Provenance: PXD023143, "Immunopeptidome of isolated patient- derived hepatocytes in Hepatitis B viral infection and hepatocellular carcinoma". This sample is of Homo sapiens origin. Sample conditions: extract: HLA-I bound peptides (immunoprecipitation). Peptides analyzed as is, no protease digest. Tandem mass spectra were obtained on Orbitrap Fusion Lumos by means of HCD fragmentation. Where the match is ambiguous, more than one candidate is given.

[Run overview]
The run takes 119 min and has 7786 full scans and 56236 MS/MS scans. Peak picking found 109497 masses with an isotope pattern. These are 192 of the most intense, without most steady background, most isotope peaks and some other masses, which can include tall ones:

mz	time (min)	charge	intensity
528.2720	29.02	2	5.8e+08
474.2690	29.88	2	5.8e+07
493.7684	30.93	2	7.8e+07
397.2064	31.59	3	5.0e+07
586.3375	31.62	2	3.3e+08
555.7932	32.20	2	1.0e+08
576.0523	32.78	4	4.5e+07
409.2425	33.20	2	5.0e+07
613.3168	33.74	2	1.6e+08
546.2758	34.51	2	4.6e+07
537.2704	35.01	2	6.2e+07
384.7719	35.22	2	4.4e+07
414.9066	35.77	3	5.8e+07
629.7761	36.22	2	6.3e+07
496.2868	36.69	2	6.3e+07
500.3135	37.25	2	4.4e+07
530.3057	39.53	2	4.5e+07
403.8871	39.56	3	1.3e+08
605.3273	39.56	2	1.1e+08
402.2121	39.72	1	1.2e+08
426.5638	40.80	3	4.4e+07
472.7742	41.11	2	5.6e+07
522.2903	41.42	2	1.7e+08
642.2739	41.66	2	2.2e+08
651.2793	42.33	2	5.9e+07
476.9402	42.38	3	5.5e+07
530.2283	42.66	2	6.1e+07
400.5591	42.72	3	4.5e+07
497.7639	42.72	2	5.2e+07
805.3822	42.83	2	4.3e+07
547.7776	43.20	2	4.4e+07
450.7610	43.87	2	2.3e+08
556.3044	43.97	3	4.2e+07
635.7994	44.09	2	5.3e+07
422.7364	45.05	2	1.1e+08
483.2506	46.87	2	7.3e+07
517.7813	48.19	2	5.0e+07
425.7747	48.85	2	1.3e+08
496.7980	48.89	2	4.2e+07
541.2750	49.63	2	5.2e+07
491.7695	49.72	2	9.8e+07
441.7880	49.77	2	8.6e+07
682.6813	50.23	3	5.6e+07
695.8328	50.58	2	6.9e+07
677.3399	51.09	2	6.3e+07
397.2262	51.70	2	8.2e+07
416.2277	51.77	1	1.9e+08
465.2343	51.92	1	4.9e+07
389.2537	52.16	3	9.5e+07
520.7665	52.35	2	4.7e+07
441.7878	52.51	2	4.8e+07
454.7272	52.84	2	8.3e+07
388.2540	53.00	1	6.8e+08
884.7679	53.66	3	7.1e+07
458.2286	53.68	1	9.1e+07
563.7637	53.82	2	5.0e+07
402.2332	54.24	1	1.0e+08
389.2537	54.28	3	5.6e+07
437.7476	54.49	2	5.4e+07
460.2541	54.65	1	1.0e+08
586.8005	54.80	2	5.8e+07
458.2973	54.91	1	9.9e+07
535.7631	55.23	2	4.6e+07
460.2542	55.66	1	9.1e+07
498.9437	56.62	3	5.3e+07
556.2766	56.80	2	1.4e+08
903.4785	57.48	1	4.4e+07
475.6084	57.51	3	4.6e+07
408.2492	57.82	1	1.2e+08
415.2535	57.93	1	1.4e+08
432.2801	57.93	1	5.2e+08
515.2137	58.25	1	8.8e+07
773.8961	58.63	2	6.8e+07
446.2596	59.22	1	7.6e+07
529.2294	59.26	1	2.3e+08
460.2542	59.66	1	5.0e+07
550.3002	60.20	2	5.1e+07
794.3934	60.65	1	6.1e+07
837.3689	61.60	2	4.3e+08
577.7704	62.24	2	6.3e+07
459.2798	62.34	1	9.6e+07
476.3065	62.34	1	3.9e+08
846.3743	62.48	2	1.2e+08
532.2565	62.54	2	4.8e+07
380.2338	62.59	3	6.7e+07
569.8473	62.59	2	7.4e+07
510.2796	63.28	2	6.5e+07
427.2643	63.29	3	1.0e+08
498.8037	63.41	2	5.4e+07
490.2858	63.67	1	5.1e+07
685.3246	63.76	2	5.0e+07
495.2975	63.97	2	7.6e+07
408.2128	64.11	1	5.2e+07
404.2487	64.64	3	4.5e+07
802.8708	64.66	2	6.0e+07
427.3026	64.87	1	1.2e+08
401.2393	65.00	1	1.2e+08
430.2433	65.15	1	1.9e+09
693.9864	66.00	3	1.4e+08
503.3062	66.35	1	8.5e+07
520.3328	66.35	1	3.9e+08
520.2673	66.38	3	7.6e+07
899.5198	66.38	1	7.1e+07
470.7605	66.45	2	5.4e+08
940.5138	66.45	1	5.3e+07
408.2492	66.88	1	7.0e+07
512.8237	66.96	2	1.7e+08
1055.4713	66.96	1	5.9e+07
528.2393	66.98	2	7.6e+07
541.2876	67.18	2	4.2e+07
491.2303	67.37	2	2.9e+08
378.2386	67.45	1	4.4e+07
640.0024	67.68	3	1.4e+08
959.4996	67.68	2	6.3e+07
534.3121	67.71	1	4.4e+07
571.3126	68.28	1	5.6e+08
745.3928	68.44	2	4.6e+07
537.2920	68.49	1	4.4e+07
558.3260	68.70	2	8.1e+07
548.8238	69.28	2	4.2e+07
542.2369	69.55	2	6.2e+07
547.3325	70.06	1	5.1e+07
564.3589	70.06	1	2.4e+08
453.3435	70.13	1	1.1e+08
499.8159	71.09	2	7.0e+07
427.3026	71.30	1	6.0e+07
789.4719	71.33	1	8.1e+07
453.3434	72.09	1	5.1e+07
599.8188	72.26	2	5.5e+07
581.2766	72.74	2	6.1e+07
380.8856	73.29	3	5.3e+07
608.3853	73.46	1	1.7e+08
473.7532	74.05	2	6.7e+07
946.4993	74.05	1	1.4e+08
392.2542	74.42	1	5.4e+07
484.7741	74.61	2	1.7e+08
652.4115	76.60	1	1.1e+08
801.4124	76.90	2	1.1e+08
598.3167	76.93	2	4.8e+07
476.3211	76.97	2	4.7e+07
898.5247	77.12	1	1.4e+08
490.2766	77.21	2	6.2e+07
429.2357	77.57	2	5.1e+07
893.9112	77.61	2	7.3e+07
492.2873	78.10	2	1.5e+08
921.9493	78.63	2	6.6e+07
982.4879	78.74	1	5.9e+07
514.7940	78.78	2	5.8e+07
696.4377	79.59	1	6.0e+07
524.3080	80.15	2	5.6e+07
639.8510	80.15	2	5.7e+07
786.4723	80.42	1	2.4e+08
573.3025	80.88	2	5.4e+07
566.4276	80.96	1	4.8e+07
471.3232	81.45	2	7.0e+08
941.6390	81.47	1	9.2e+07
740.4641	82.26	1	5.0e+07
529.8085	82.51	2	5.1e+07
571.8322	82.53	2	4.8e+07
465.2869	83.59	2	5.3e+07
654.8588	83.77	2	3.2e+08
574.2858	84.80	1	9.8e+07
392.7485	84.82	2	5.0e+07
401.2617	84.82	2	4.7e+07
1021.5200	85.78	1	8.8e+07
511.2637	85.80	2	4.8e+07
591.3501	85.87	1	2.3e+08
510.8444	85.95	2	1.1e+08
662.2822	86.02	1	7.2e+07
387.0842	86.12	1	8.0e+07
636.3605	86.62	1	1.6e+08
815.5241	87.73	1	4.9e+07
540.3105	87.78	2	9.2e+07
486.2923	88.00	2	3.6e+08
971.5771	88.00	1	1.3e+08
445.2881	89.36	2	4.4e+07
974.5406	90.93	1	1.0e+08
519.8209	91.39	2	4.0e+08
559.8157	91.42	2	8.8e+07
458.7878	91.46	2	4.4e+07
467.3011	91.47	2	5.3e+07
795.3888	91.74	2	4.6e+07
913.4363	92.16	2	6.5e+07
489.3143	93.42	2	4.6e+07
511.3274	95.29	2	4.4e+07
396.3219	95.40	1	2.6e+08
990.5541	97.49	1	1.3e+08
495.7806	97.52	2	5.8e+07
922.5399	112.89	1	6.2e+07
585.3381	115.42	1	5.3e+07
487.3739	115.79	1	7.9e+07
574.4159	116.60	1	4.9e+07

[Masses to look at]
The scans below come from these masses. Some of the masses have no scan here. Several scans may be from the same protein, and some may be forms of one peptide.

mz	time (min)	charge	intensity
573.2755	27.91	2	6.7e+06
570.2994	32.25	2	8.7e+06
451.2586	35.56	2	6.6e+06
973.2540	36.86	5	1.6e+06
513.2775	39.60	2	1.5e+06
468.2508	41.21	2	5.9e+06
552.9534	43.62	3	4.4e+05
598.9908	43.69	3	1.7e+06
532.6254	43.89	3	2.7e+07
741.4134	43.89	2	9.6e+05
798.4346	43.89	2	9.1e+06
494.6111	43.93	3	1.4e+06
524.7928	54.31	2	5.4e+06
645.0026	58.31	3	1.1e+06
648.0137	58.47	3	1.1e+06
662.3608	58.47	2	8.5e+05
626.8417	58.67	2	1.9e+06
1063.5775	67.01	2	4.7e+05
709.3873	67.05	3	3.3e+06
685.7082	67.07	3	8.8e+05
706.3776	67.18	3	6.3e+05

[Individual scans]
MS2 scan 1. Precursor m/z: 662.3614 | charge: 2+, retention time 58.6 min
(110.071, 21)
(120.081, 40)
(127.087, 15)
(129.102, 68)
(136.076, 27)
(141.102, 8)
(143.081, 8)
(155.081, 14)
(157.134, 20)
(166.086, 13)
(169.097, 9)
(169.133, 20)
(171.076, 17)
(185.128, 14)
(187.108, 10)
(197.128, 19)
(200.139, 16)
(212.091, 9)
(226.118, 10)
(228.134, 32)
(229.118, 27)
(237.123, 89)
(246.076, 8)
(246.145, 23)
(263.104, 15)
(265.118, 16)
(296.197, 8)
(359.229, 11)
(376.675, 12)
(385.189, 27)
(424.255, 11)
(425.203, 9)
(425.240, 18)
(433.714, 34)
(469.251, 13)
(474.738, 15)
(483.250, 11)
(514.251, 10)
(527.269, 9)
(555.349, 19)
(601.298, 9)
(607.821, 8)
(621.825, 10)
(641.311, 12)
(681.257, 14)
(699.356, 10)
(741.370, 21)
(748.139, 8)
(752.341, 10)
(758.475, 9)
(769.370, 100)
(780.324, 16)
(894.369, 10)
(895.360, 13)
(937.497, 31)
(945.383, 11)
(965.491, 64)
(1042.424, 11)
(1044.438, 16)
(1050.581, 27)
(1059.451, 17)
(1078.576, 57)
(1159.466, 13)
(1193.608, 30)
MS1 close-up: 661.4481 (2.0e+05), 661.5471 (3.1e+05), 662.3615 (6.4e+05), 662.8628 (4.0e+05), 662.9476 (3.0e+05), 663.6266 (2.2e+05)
Suggested sequence: ANRGQNQPVLNI
How sure: secure
Marked peaks: 769.370 b(7), 965.491 b(9), 1078.576 b(10), 433.714 b(8) 2+, 228.134 y(2)-H2O, 937.497 a(9), 1050.581 a(10), 229.118 y(2)-NH3, 385.189 b(7) 2+, 246.145 y(2), 741.370 a(7), 555.349 y(5), 474.738 b(9)-NH3 2+, 376.675 b(7)-NH3 2+, 641.311 b(6), 483.250 b(9) 2+, 359.229 y(3), 424.255 internal PVLN, 752.341 b(7)-NH3, 527.269 b(5), 425.203 b(8)-NH3 2+

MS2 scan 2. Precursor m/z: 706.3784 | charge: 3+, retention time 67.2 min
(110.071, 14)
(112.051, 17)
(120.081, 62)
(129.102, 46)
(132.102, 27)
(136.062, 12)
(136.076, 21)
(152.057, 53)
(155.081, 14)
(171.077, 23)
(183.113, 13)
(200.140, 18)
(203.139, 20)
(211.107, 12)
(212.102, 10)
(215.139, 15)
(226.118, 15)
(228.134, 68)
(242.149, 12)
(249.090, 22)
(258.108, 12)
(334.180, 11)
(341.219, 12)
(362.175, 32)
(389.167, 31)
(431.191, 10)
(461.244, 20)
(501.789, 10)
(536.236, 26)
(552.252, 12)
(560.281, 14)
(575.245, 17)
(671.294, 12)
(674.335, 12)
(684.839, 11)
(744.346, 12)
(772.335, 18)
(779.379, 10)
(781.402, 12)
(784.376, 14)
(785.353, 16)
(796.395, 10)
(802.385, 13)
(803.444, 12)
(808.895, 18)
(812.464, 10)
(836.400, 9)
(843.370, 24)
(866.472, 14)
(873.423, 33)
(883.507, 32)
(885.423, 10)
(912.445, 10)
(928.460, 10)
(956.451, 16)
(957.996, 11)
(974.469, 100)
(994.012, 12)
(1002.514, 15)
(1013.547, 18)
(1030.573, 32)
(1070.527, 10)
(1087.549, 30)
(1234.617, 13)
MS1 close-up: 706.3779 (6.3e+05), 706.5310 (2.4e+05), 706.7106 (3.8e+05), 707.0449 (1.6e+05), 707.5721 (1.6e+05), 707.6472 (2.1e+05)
Suggested sequence: LNITNKQAFITAQNHGYAL
How sure: secure
Marked peaks: 974.469 y(9), 228.134 b(2), 120.081 imm F, 873.423 y(8), 883.507 b(8), 1030.573 b(9), 1087.549 y(10), 132.102 y(1), 136.076 imm Y, 203.139 y(2), 200.140 a(2), 1013.547 b(9)-NH3, 785.353 y(7)-NH3, 956.451 y(9)-H2O, 1002.514 y(18) 2+, 215.139 internal IT, 866.472 b(8)-NH3, 110.071 imm H, 560.281 y(5), 1234.617 y(11), 802.385 y(7), 341.219 b(3), 211.107 b(2)-NH3, 994.012 y(18)-NH3 2+, 957.996 b(17) 2+, 1070.527 y(10)-NH3, 812.464 b(7)

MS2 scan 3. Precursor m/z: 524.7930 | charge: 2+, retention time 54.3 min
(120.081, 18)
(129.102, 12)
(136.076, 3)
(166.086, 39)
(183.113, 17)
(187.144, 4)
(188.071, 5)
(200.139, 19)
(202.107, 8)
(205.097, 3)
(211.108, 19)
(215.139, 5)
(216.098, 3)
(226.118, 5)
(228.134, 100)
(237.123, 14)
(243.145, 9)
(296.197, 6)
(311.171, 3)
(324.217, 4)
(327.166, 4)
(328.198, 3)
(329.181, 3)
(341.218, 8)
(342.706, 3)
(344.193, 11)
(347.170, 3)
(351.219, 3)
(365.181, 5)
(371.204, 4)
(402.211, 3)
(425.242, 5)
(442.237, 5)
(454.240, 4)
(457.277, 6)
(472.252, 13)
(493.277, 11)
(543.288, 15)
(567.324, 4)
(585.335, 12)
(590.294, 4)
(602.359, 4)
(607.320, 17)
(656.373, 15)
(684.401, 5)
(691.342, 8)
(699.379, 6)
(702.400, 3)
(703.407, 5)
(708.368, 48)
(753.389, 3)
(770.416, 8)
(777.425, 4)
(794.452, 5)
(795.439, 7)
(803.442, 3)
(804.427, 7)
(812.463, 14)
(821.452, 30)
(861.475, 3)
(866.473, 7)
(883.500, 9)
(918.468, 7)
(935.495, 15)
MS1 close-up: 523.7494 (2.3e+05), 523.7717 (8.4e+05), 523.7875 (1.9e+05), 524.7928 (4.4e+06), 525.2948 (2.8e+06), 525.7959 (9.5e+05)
Relative to scan 2, this peptide measures about 1068.54 Da lighter. The peaks in common include scan 2's b(2), b(3), b(7) and b(8).
Suggested sequence: LNITNKQAF
How sure: secure
Marked peaks: 228.134 b(2), 708.368 y(6), 166.086 y(1), 821.452 y(7), 211.108 b(2)-NH3, 200.139 a(2), 120.081 imm F, 607.320 y(5), 935.495 y(8), 812.463 b(7), 237.123 y(2), 472.252 internal TNKQ, 493.277 y(4), 344.193 internal TNK, 883.500 b(8), 243.145 internal NK, 691.342 y(6)-NH3, 341.218 b(3), 804.427 y(7)-NH3, 918.468 y(8)-NH3, 795.439 b(7)-NH3, 866.473 b(8)-NH3, 457.277 internal ITNK, 215.139 internal IT, 794.452 b(7)-H2O, 684.401 b(6), 442.237 internal NKQA, 425.242 b(4)-NH3, 365.181 y(3), 371.204 internal NKQ, 187.144 internal IT-CO, 590.294 y(5)-NH3, 329.181 internal NIT, 328.198 internal KQA, 311.171 internal NIT-H2O, 342.706 b(6) 2+, 347.170 y(3)-H2O, 803.442 y(7)-H2O, 216.098 internal TN

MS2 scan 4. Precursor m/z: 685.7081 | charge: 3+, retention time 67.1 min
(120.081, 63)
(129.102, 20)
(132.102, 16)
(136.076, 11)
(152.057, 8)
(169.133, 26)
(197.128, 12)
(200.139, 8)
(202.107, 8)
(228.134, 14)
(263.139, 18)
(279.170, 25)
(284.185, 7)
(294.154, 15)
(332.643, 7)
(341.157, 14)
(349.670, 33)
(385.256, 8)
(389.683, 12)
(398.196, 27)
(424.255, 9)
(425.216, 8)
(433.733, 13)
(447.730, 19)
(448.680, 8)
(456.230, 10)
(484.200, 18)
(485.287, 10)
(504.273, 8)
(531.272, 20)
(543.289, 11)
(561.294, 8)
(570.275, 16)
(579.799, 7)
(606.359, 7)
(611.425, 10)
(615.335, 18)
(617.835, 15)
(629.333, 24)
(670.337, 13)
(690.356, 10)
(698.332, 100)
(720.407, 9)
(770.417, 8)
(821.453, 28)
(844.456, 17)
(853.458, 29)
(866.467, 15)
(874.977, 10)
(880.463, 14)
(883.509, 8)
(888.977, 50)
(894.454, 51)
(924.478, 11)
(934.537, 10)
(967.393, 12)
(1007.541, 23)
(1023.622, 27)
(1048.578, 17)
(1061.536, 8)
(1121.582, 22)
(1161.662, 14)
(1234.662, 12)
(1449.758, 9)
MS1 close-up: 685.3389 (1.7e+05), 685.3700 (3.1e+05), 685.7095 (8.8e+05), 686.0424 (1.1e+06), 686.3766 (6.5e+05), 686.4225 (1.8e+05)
Suggested sequence: NRGQNQPVLNITNKQAFI
How sure: secure
Marked peaks: 698.332 b(6), 120.081 imm F, 894.454 b(8), 888.977 b(16) 2+, 349.670 b(6) 2+, 853.458 b(15) 2+, 821.453 y(7), 398.196 b(7) 2+, 169.133 internal PV-CO, 279.170 y(2), 1007.541 b(9), 1121.582 b(10), 447.730 b(8) 2+, 844.456 b(15)-H2O 2+, 1048.578 y(9), 570.275 b(5), 132.102 y(1), 617.835 b(11) 2+, 341.157 b(6)-NH3 2+, 228.134 internal LN, 880.463 b(16)-NH3 2+, 1161.662 y(10), 670.337 a(6), 197.128 internal PV, 389.683 b(7)-NH3 2+, 1234.662 b(11), 456.230 b(4), 934.537 y(8), 424.255 internal PVLN, 720.407 y(6), 1449.758 b(13), 561.294 b(10) 2+, 504.273 b(9) 2+, 200.139 internal LN-CO, 606.359 y(5)

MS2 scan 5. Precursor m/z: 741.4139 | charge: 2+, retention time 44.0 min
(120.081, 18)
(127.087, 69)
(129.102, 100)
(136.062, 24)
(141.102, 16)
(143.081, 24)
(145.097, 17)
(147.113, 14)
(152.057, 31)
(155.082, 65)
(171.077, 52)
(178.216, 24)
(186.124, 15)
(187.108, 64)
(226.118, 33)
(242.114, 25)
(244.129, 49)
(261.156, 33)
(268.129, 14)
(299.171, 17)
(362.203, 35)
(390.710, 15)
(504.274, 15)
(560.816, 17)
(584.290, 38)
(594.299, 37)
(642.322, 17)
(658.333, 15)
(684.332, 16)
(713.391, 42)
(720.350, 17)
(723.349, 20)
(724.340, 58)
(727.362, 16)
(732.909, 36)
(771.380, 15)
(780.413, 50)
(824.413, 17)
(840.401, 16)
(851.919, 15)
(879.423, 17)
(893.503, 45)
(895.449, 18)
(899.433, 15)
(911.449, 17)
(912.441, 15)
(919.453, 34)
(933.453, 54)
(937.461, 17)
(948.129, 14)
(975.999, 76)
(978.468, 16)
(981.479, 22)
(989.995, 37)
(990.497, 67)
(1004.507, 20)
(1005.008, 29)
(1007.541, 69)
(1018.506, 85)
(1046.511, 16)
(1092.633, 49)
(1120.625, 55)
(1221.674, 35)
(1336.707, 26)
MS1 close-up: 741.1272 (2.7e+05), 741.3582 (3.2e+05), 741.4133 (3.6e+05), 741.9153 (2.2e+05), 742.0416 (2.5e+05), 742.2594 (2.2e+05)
Suggested sequence: RGQNQPVLNITNK
How sure: secure
Marked peaks: 129.102 y(1)-H2O, 1007.541 b(9), 1120.625 b(10), 780.413 b(7), 1092.633 a(10), 244.129 y(2)-NH3, 893.503 b(8), 584.290 b(5), 362.203 y(3), 1221.674 b(11), 261.156 y(2), 560.816 b(10) 2+, 504.274 b(9) 2+, 390.710 b(7) 2+, 147.113 y(1)

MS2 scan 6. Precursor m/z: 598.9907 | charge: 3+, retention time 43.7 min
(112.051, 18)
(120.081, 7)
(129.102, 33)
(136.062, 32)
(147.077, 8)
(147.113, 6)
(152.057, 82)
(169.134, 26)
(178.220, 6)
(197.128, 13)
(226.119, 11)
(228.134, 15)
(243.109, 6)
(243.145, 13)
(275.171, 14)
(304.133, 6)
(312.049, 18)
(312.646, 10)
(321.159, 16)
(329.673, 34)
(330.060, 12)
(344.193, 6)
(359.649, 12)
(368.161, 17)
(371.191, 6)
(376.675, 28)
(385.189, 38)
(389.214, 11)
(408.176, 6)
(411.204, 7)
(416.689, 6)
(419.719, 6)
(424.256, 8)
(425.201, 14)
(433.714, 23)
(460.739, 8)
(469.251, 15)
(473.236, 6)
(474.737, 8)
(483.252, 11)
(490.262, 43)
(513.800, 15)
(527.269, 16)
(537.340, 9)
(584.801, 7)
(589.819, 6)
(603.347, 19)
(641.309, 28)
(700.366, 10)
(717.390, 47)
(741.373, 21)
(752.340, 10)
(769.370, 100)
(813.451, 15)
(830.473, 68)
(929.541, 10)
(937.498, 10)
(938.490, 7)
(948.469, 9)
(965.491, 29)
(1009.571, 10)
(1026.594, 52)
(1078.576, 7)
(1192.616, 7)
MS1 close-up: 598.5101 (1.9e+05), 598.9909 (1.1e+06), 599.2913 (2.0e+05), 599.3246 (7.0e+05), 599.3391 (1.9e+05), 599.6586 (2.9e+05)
Against scan 1, the neutral mass is about 471.24 Da heavier. Recurring here: that scan's b(5), b(6), b(7), b(7) 2+, b(8) 2+, b(9), b(9) 2+ and b(10). Moved by the same mass: scan 1's y(2) to 717.390 (y(6) here), y(3) to 830.473 (y(7) here), y(5) to 1026.594 (y(9) here).
Suggested sequence: ANRGQNQPVLNITNKQ
How sure: secure
Marked peaks: 769.370 b(7), 830.473 y(7), 1026.594 y(9), 717.390 y(6), 490.262 y(4), 385.189 b(7) 2+, 965.491 b(9), 641.309 b(6), 376.675 b(7)-NH3 2+, 169.134 internal PV-CO, 433.714 b(8) 2+, 741.373 a(7), 603.347 y(5), 527.269 b(5), 321.159 b(6) 2+, 228.134 internal LN, 813.451 y(7)-NH3, 513.800 y(9) 2+, 425.201 b(8)-NH3 2+, 275.171 y(2), 197.128 internal PV, 243.145 internal NK, 226.119 internal QP, 389.214 y(3), 483.252 b(9) 2+, 312.646 b(6)-NH3 2+, 752.340 b(7)-NH3, 929.541 y(8), 700.366 y(6)-NH3, 937.498 a(9), 1009.571 y(9)-NH3, 537.340 internal PVLNI, 948.469 b(9)-NH3, 474.737 b(9)-NH3 2+, 424.256 internal PVLN, 147.077 y(1), 1078.576 b(10), 1192.616 b(11), 473.236 y(4)-NH3, 243.109 internal QN, 344.193 internal TNK

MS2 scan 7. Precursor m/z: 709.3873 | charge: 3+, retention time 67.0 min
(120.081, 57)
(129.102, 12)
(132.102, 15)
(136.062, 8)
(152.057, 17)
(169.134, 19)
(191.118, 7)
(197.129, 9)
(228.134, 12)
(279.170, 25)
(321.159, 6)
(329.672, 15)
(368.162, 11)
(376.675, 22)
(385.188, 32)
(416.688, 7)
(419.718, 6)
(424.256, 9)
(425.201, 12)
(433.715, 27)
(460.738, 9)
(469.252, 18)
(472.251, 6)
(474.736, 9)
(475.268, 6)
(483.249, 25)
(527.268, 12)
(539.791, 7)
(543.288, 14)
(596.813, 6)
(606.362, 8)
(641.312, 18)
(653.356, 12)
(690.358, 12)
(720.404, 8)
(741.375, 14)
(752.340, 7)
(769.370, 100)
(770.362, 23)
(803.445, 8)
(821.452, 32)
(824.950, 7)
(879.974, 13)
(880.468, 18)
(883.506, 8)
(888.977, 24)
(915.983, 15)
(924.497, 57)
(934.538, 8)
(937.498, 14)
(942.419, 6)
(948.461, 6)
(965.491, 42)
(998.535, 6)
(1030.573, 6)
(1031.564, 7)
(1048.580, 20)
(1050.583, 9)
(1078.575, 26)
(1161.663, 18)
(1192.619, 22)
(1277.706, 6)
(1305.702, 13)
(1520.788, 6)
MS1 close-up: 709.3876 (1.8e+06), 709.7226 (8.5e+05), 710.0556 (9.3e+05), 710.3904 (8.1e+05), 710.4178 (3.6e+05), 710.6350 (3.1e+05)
Compared with scan 4, the neutral mass is about 71.04 Da heavier. Recurring here: scan 4's y(1), y(2), y(5), y(6), y(7), y(8), y(9) and y(10). Shifted by that mass, divided by the ion's charge: that scan's b(4) to 527.268 (b(5) here), b(5) to 641.312 (b(6) here), b(6) to 769.370 (b(7) here), b(6) 2+ to 385.188 (b(7) 2+ here), b(7) 2+ to 433.715 (b(8) 2+ here).
Suggested sequence: ANRGQNQPVLNITNKQAFI
How sure: secure
Marked peaks: 769.370 b(7), 120.081 imm F, 924.497 b(17) 2+, 965.491 b(9), 385.188 b(7) 2+, 821.452 y(7), 433.715 b(8) 2+, 1078.575 b(10), 279.170 y(2), 483.249 b(9) 2+, 888.977 b(16) 2+, 1192.619 b(11), 376.675 b(7)-NH3 2+, 1048.580 y(9), 169.134 internal PV-CO, 880.468 b(16)-NH3 2+, 1161.663 y(10), 641.312 b(6), 915.983 b(17)-NH3 2+, 132.102 y(1), 741.375 a(7), 937.498 a(9), 1305.702 b(12), 879.974 b(16)-H2O 2+, 653.356 b(12) 2+, 425.201 b(8)-NH3 2+, 228.134 internal LN, 527.268 b(5), 197.129 internal PV, 474.736 b(9)-NH3 2+, 1050.583 a(10), 424.256 internal PVLN, 934.538 y(8), 606.362 y(5), 720.404 y(6), 803.445 y(7)-H2O, 824.950 b(15) 2+, 539.791 b(10) 2+, 752.340 b(7)-NH3, 1520.788 b(14), 321.159 b(6) 2+, 596.813 b(11) 2+, 948.461 b(9)-NH3, 475.268 internal KQAF, 1030.573 y(9)-H2O, 1277.706 a(12), 472.251 internal TNKQ

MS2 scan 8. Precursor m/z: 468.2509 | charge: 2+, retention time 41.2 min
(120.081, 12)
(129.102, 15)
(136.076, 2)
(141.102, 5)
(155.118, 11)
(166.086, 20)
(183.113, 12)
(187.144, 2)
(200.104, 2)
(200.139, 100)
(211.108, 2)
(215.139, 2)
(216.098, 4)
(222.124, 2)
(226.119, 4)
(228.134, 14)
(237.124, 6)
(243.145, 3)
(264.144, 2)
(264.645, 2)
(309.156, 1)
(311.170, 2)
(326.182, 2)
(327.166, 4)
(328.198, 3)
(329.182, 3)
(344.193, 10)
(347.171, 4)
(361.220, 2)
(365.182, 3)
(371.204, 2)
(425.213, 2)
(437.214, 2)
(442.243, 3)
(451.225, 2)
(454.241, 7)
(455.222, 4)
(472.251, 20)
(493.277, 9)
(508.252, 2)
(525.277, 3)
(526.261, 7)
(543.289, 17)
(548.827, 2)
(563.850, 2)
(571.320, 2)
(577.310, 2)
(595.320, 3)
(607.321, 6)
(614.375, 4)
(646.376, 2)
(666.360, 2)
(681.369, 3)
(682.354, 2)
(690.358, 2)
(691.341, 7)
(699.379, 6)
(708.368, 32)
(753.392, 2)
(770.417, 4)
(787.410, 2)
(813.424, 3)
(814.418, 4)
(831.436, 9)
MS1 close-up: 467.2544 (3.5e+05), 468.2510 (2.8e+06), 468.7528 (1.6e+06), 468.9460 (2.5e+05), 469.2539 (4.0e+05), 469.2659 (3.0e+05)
Compared with scan 3, this peptide measures about 113.08 Da lighter. Recurring here: that scan's y(1), y(2), y(3), y(4), y(5) and y(6). Moved by the same mass: that scan's b(3) to 228.134 (b(2) here), b(6) to 571.320 (b(5) here), b(7) to 699.379 (b(6) here), b(8) to 770.417 (b(7) here).
Suggested sequence: NITNKQAF
How sure: secure
Marked peaks: 200.139 a(2), 708.368 y(6), 166.086 y(1), 472.251 internal TNKQ, 228.134 b(2), 120.081 imm F, 344.193 internal TNK, 493.277 y(4), 691.341 y(6)-NH3, 607.321 y(5), 699.379 b(6), 237.124 y(2), 347.171 y(3)-H2O, 770.417 b(7), 216.098 internal TN, 328.198 internal KQA, 365.182 y(3), 243.145 internal NK, 681.369 b(6)-H2O, 442.243 internal NKQA, 329.182 b(3), 690.358 y(6)-H2O, 425.213 b(4)-H2O, 371.204 internal NKQ, 200.104 internal QA, 187.144 internal IT-CO, 326.182 internal TNK-H2O, 311.170 b(3)-H2O, 682.354 b(6)-NH3, 753.392 b(7)-NH3, 215.139 internal IT, 571.320 b(5), 211.108 b(2)-NH3

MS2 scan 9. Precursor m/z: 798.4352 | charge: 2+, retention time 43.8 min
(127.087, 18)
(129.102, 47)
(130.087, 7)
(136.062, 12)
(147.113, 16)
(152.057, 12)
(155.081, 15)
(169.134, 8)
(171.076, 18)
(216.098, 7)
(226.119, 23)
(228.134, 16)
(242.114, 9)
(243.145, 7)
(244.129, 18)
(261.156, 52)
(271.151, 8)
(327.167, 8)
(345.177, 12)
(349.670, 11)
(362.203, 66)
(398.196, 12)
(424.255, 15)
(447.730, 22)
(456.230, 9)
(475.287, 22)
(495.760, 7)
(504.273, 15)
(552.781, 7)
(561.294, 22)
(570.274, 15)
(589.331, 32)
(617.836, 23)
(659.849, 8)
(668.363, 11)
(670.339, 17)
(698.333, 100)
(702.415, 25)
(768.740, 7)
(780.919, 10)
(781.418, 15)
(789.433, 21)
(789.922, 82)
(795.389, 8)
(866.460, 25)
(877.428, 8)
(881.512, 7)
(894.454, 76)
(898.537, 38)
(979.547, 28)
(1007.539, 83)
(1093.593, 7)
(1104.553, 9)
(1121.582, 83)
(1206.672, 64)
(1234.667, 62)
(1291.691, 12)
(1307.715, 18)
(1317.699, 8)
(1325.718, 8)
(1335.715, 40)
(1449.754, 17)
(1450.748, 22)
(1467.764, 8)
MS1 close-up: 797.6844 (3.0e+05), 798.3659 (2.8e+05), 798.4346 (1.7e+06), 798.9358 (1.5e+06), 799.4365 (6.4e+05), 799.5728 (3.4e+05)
Relative to scan 5, this peptide measures about 114.04 Da heavier. The peaks in common include that scan's y(1), y(2) and y(3). Shifted by that mass, divided by the ion's charge: that scan's b(5) to 698.333 (b(6) here), b(7) to 894.454 (b(8) here), b(7) 2+ to 447.730 (b(8) 2+ here), b(8) to 1007.539 (b(9) here), b(9) to 1121.582 (b(10) here).
Suggested sequence: NRGQNQPVLNITNK
How sure: secure
Marked peaks: 698.333 b(6), 1121.582 b(10), 1007.539 b(9), 789.922 prec-NH3 2+, 894.454 b(8), 362.203 y(3), 1206.672 a(11), 1234.667 b(11), 261.156 y(2), 129.102 y(1)-H2O, 1335.715 b(12), 898.537 y(8), 589.331 y(5), 979.547 a(9), 702.415 y(6), 866.460 a(8), 617.836 b(11) 2+, 226.119 internal QP, 475.287 y(4), 447.730 b(8) 2+, 1450.748 b(13) iso1, 561.294 b(10) 2+, 789.433 prec-H2O 2+, 244.129 y(2)-NH3, 1307.715 y(12)-H2O, 1449.754 b(13), 670.339 a(6), 147.113 y(1), 228.134 internal LN, 424.255 internal PVLN, 570.274 b(5), 504.273 b(9) 2+, 398.196 b(7) 2+, 345.177 y(3)-NH3, 668.363 b(12) 2+, 1104.553 b(10)-NH3, 456.230 b(4), 271.151 b(2), 1317.699 b(12)-H2O, 1325.718 y(12), 659.849 b(12)-NH3 2+, 795.389 b(7), 877.428 b(8)-NH3, 552.781 b(10)-NH3 2+, 243.145 y(2)-H2O, 881.512 y(8)-NH3, 216.098 internal TN, 495.760 b(9)-NH3 2+, 1093.593 a(10), 130.087 y(1)-NH3

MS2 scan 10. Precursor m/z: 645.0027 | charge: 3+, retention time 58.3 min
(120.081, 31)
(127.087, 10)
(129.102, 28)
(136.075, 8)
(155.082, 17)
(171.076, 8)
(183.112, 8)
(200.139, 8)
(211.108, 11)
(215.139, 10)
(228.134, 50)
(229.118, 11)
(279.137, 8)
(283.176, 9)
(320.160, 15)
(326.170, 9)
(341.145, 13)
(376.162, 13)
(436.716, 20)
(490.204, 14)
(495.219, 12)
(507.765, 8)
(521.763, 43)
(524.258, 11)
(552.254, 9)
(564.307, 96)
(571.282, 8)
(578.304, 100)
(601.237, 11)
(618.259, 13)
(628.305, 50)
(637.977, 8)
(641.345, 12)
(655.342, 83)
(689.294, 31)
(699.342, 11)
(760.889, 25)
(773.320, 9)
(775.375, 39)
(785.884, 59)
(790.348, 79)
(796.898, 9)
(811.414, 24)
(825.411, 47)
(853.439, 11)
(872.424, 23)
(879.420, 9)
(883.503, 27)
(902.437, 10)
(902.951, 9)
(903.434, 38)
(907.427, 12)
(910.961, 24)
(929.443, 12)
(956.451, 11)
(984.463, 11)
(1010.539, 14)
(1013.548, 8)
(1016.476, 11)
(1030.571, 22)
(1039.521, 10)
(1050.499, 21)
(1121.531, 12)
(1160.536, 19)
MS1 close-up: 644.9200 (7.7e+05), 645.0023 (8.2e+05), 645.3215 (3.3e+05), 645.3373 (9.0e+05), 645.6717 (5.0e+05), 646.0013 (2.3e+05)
Against scan 2, the neutral mass is about 184.13 Da lighter. Recurring here: scan 2's b(2), b(8) and b(9). Shifted by that mass: that scan's y(5) to 376.162 (y(3) here), y(7) to 618.259 (y(5) here), y(8) to 689.294 (y(6) here), y(9) to 790.348 (y(7) here), y(10) to 903.434 (y(8) here).
Suggested sequence: LNITNKQAFITAQNHGY
How sure: secure
Marked peaks: 790.348 y(7), 228.134 b(2), 903.434 y(8), 689.294 y(6), 120.081 imm F, 883.503 b(8), 1030.571 b(9), 1050.499 y(9), 490.204 y(4), 376.162 y(3), 618.259 y(5), 1121.531 y(10), 853.439 y(15) 2+, 601.237 y(5)-NH3, 211.108 b(2)-NH3, 796.898 y(14) 2+, 773.320 y(7)-NH3, 1013.548 b(9)-NH3, 200.139 a(2), 136.075 imm Y

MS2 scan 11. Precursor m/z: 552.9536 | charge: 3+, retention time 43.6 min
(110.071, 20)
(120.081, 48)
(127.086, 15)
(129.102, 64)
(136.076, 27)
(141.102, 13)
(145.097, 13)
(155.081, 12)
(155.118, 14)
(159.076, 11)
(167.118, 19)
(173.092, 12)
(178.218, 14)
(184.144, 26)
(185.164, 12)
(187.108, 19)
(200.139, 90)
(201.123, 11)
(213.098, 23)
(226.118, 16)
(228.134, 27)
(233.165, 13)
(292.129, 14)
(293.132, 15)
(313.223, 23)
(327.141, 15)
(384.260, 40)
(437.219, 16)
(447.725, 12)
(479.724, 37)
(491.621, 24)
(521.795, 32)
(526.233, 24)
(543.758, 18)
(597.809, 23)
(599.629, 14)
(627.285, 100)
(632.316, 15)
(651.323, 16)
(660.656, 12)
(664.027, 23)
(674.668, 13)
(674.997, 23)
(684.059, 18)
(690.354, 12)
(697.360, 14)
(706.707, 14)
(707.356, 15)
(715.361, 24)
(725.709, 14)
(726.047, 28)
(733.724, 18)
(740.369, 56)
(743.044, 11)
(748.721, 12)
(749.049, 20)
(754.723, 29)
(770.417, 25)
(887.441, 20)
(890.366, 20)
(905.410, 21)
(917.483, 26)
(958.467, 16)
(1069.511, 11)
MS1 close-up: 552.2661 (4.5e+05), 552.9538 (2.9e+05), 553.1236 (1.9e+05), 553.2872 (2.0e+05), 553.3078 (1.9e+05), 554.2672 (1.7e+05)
Compared with scan 8, the neutral mass is about 721.35 Da heavier. Shared peaks include scan 8's b(2) and b(7). Shifted by that mass: scan 8's y(1) to 887.441 (y(8) here), y(2) to 958.467 (y(9) here).
Suggested sequence: NITNKQAFITAQNHG
How sure: secure
Marked peaks: 627.285 y(6), 200.139 a(2), 740.369 y(7), 120.081 imm F, 228.134 b(2), 917.483 b(8), 770.417 b(7), 526.233 y(5), 715.361 y(13) 2+, 213.098 y(2), 887.441 y(8), 110.071 imm H, 958.467 y(9), 327.141 y(3), 1069.511 y(10)-NH3

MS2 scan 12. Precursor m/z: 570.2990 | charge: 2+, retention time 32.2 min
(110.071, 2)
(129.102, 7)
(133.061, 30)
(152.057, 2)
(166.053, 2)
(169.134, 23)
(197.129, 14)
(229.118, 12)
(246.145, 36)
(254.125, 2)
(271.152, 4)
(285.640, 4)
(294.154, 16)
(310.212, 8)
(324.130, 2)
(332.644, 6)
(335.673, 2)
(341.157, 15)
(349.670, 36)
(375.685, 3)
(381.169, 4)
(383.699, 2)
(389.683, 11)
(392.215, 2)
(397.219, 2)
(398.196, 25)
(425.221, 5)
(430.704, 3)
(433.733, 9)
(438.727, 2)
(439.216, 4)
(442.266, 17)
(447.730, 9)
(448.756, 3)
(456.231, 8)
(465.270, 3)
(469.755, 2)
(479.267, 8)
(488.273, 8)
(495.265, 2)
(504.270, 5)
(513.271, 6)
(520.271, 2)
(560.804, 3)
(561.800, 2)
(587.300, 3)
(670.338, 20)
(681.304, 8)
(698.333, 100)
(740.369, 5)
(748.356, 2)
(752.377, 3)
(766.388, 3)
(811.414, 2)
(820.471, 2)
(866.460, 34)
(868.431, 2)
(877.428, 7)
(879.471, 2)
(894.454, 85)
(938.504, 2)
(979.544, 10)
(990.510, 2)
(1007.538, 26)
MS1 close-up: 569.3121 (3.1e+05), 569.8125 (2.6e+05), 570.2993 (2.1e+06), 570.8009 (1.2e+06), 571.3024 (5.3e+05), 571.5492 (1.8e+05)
Against scan 9, the neutral mass is about 456.27 Da lighter. Shared peaks include scan 9's b(2), b(4), b(6), b(7) 2+, b(8), b(8) 2+, b(9) and b(9) 2+. Shifted by that mass: scan 9's y(5) to 133.061 (y(1) here), y(6) to 246.145 (y(2) here), y(8) to 442.266 (y(4) here).
Suggested sequence: NRGQNQPVLN
How sure: secure
Marked peaks: 698.333 b(6), 894.454 b(8), 349.670 b(6) 2+, 246.145 y(2), 866.460 a(8), 133.061 y(1), 1007.538 b(9), 398.196 b(7) 2+, 169.134 internal PV-CO, 670.338 a(6), 442.266 y(4), 341.157 b(6)-NH3 2+, 197.129 internal PV, 229.118 y(2)-NH3, 389.683 b(7)-NH3 2+, 979.544 a(9), 447.730 b(8) 2+, 681.304 b(6)-NH3, 310.212 internal PVL, 456.231 b(4), 877.428 b(8)-NH3, 504.270 b(9) 2+, 439.216 b(8)-NH3 2+, 285.640 b(5) 2+, 271.152 b(2), 438.727 b(8)-H2O 2+, 990.510 b(9)-NH3, 254.125 b(2)-NH3, 495.265 b(9)-H2O 2+

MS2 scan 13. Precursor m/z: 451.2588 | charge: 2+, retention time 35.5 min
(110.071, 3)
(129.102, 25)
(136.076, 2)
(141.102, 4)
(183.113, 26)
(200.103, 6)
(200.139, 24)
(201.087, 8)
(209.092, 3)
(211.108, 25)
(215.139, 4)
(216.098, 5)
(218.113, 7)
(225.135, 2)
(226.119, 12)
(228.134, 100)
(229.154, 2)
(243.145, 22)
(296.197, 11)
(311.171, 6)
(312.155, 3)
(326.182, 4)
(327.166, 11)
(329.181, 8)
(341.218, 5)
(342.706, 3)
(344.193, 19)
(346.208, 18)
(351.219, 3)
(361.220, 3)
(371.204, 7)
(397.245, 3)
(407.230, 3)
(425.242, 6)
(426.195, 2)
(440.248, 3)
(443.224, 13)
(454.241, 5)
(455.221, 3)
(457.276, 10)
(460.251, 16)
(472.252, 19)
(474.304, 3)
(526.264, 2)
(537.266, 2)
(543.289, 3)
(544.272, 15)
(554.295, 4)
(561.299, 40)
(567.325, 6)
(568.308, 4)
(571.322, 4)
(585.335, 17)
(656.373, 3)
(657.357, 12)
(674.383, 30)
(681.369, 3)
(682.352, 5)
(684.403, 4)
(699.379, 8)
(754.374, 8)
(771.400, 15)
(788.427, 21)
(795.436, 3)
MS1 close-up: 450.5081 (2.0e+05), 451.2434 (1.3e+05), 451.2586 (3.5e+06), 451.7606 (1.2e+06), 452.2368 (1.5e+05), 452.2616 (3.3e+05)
Compared with scan 3, this peptide measures about 147.07 Da lighter. Shared peaks include that scan's b(2), b(3), b(6) and b(6) 2+. Shifted by that mass: scan 3's y(3) to 218.113 (y(2) here), y(4) to 346.208 (y(3) here), y(5) to 460.251 (y(4) here), y(6) to 561.299 (y(5) here), y(7) to 674.383 (y(6) here).
Suggested sequence: LNITNKQA
How sure: secure
Marked peaks: 228.134 b(2), 561.299 y(5), 674.383 y(6), 211.108 b(2)-NH3, 200.139 a(2), 243.145 internal NK, 788.427 y(7), 344.193 internal TNK, 472.252 internal TNKQ, 346.208 y(3), 460.251 y(4), 544.272 y(5)-NH3, 771.400 y(7)-NH3, 443.224 y(4)-NH3, 657.357 y(6)-NH3, 457.276 internal ITNK, 201.087 y(2)-NH3, 329.181 y(3)-NH3, 371.204 internal NKQ, 218.113 y(2), 425.242 b(4)-NH3, 200.103 y(2)-H2O, 341.218 b(3), 216.098 internal TN, 215.139 internal IT, 326.182 internal TNK-H2O, 684.403 b(6), 543.289 y(5)-H2O, 342.706 b(6) 2+, 795.436 b(7)-NH3, 656.373 y(6)-H2O

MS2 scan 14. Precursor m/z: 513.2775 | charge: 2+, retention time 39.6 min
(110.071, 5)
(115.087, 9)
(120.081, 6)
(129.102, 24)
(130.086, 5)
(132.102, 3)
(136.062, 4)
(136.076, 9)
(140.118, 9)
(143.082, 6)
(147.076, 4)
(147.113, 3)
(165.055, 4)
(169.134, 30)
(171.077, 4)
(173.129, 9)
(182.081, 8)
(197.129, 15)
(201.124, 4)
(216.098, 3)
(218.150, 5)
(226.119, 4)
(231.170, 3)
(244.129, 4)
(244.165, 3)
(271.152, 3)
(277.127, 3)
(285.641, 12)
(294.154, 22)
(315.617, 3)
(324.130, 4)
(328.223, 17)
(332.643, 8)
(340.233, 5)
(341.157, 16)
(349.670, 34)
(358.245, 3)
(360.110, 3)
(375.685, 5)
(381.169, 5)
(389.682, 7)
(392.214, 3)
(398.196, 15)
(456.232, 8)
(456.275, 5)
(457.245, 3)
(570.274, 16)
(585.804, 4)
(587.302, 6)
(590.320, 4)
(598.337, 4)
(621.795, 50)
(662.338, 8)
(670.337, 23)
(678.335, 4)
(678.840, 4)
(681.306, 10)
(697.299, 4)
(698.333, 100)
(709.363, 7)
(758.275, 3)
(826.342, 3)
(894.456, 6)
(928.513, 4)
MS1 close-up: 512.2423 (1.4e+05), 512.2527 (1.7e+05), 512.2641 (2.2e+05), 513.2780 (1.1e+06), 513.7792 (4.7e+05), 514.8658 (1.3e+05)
Relative to scan 12, this peptide measures about 114.04 Da lighter. Recurring here: that scan's b(2), b(4), b(5) 2+, b(6), b(6) 2+, b(7) 2+ and b(8). Moved by the same mass: scan 12's y(2) to 132.102 (y(1) here), y(4) to 328.223 (y(3) here).
Suggested sequence: NRGQNQPVL
How sure: probable
Marked peaks: 698.333 b(6), 349.670 b(6) 2+, 169.134 internal PV-CO, 670.337 a(6), 328.223 y(3), 341.157 b(6)-NH3 2+, 570.274 b(5), 197.129 internal PV, 398.196 b(7) 2+, 285.641 b(5) 2+, 681.306 b(6)-NH3, 456.232 b(4), 389.682 b(7)-NH3 2+, 894.456 b(8), 226.119 internal QP, 231.170 y(2), 271.152 b(2), 132.102 y(1), 277.127 b(5)-NH3 2+

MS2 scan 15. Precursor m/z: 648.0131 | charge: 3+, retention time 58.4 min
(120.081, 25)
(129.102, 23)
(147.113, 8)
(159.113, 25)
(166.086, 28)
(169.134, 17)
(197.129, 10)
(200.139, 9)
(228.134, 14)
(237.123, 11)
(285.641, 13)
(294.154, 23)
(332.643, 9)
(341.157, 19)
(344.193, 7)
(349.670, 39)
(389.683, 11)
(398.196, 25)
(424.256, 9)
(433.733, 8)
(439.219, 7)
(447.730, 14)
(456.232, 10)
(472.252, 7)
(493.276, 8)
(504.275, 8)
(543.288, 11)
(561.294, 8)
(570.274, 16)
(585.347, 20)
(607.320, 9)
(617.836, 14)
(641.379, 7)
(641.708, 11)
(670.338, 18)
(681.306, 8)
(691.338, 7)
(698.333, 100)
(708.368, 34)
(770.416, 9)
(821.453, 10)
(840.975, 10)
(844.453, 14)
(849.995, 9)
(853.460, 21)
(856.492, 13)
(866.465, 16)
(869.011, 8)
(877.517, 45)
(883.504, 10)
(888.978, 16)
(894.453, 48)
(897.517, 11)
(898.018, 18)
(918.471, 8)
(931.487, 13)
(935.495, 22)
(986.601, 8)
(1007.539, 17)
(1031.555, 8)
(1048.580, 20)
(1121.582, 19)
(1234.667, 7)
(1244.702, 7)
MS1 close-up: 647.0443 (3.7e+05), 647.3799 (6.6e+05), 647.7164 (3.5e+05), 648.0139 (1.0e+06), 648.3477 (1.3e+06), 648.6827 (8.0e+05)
Against scan 4, this peptide measures about 113.08 Da lighter. The peaks in common include that scan's b(9), b(9) 2+, b(10), b(10) 2+, b(11), b(11) 2+, b(15) 2+ and b(16) 2+. Shifted by that mass: that scan's y(2) to 166.086 (y(1) here), y(5) to 493.276 (y(4) here), y(6) to 607.320 (y(5) here), y(7) to 708.368 (y(6) here), y(8) to 821.453 (y(7) here).
Suggested sequence: NRGQNQPVLNITNKQAF
How sure: secure
Marked peaks: 698.333 b(6), 894.453 b(8), 349.670 b(6) 2+, 708.368 y(6), 166.086 y(1), 120.081 imm F, 398.196 b(7) 2+, 935.495 y(8), 853.460 b(15) 2+, 1048.580 y(9), 1121.582 b(10), 341.157 b(6)-NH3 2+, 670.338 a(6), 169.134 internal PV-CO, 1007.539 b(9), 570.274 b(5), 866.465 a(8), 888.978 b(16) 2+, 617.836 b(11) 2+, 228.134 internal LN, 447.730 b(8) 2+, 844.453 b(15)-H2O 2+, 285.641 b(5) 2+, 389.683 b(7)-NH3 2+, 237.123 y(2), 456.232 b(4), 197.129 internal PV, 821.453 y(7), 607.320 y(5), 424.256 internal PVLN, 200.139 internal LN-CO, 561.294 b(10) 2+, 681.306 b(6)-NH3, 918.471 y(8)-NH3, 1031.555 y(9)-NH3, 493.276 y(4), 504.275 b(9) 2+, 1244.702 y(11), 472.252 internal TNKQ, 344.193 internal TNK, 1234.667 b(11), 691.338 y(6)-NH3, 439.219 b(8)-NH3 2+

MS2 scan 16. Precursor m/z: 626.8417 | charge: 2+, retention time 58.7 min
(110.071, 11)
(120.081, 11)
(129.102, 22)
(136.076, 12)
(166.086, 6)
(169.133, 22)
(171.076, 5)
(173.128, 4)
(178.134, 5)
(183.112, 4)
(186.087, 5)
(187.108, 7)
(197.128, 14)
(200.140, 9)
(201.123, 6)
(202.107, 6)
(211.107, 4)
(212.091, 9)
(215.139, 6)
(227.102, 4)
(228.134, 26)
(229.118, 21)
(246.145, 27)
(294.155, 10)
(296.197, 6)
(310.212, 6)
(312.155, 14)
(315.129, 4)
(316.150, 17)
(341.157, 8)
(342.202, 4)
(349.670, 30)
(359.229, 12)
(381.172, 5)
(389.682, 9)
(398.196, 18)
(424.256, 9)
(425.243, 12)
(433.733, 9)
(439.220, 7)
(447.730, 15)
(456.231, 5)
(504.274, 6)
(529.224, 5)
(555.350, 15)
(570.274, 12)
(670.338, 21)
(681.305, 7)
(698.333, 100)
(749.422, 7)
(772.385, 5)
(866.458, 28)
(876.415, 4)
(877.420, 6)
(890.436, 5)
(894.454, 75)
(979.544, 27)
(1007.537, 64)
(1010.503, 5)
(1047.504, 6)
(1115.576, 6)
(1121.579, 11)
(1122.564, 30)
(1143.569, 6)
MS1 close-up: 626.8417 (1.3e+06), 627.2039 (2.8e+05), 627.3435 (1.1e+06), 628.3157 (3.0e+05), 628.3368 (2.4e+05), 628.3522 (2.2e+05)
Relative to scan 1, this peptide measures about 71.04 Da lighter. The peaks in common include that scan's y(2), y(3) and y(5). Moved by the same mass, divided by the ion's charge: that scan's b(5) to 456.231 (b(4) here), b(6) to 570.274 (b(5) here), b(7) to 698.333 (b(6) here), b(7) 2+ to 349.670 (b(6) 2+ here), b(8) 2+ to 398.196 (b(7) 2+ here).
Suggested sequence: NRGQNQPVLNI
How sure: secure
Marked peaks: 698.333 b(6), 894.454 b(8), 1007.537 b(9), 349.670 b(6) 2+, 866.458 a(8), 979.544 a(9), 246.145 y(2), 228.134 y(2)-H2O, 169.133 internal PV-CO, 670.338 a(6), 229.118 y(2)-NH3, 398.196 b(7) 2+, 447.730 b(8) 2+, 555.350 y(5), 197.128 internal PV, 359.229 y(3), 570.274 b(5), 1121.579 b(10), 424.256 internal PVLN, 389.682 b(7)-NH3 2+, 341.157 b(6)-NH3 2+, 439.220 b(8)-NH3 2+, 681.305 b(6)-NH3, 877.420 b(8)-NH3, 310.212 internal PVL, 504.274 b(9) 2+, 186.087 internal GQ, 456.231 b(4), 342.202 y(3)-NH3

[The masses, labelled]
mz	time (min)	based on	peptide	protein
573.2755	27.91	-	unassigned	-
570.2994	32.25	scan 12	NRGQNQPVLN	CPS1
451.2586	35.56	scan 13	LNITNKQA	CPS1
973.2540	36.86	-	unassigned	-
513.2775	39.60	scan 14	NRGQNQPVL	CPS1
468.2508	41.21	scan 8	NITNKQAF	CPS1
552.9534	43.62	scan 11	NITNKQAFITAQNHG	CPS1
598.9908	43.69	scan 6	ANRGQNQPVLNITNKQ	CPS1
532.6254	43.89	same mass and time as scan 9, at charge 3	NRGQNQPVLNITNK	CPS1
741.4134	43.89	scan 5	RGQNQPVLNITNK	CPS1
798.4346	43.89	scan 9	NRGQNQPVLNITNK	CPS1
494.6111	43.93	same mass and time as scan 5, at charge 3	RGQNQPVLNITNK	CPS1
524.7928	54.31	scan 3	LNITNKQAF	CPS1
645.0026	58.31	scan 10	LNITNKQAFITAQNHGY	CPS1
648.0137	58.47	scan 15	NRGQNQPVLNITNKQAF	CPS1
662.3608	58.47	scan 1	ANRGQNQPVLNI	CPS1
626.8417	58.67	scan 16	NRGQNQPVLNI	CPS1
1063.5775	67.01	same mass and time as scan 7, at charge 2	ANRGQNQPVLNITNKQAFI	CPS1
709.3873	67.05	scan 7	ANRGQNQPVLNITNKQAFI	CPS1
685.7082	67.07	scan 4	NRGQNQPVLNITNKQAFI	CPS1
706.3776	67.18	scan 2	LNITNKQAFITAQNHGYAL	CPS1

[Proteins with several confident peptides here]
- Scans 1, 2, 3, 4, 5, 6, 7, 8, 9, 10, 11, 12, 13, 14, 15 and 16: 16 peptides of Carbamoyl-phosphate synthase [ammonia], mitochondrial (CPS1, P31327). These scans cover residues 314-341 of its 1500 residues.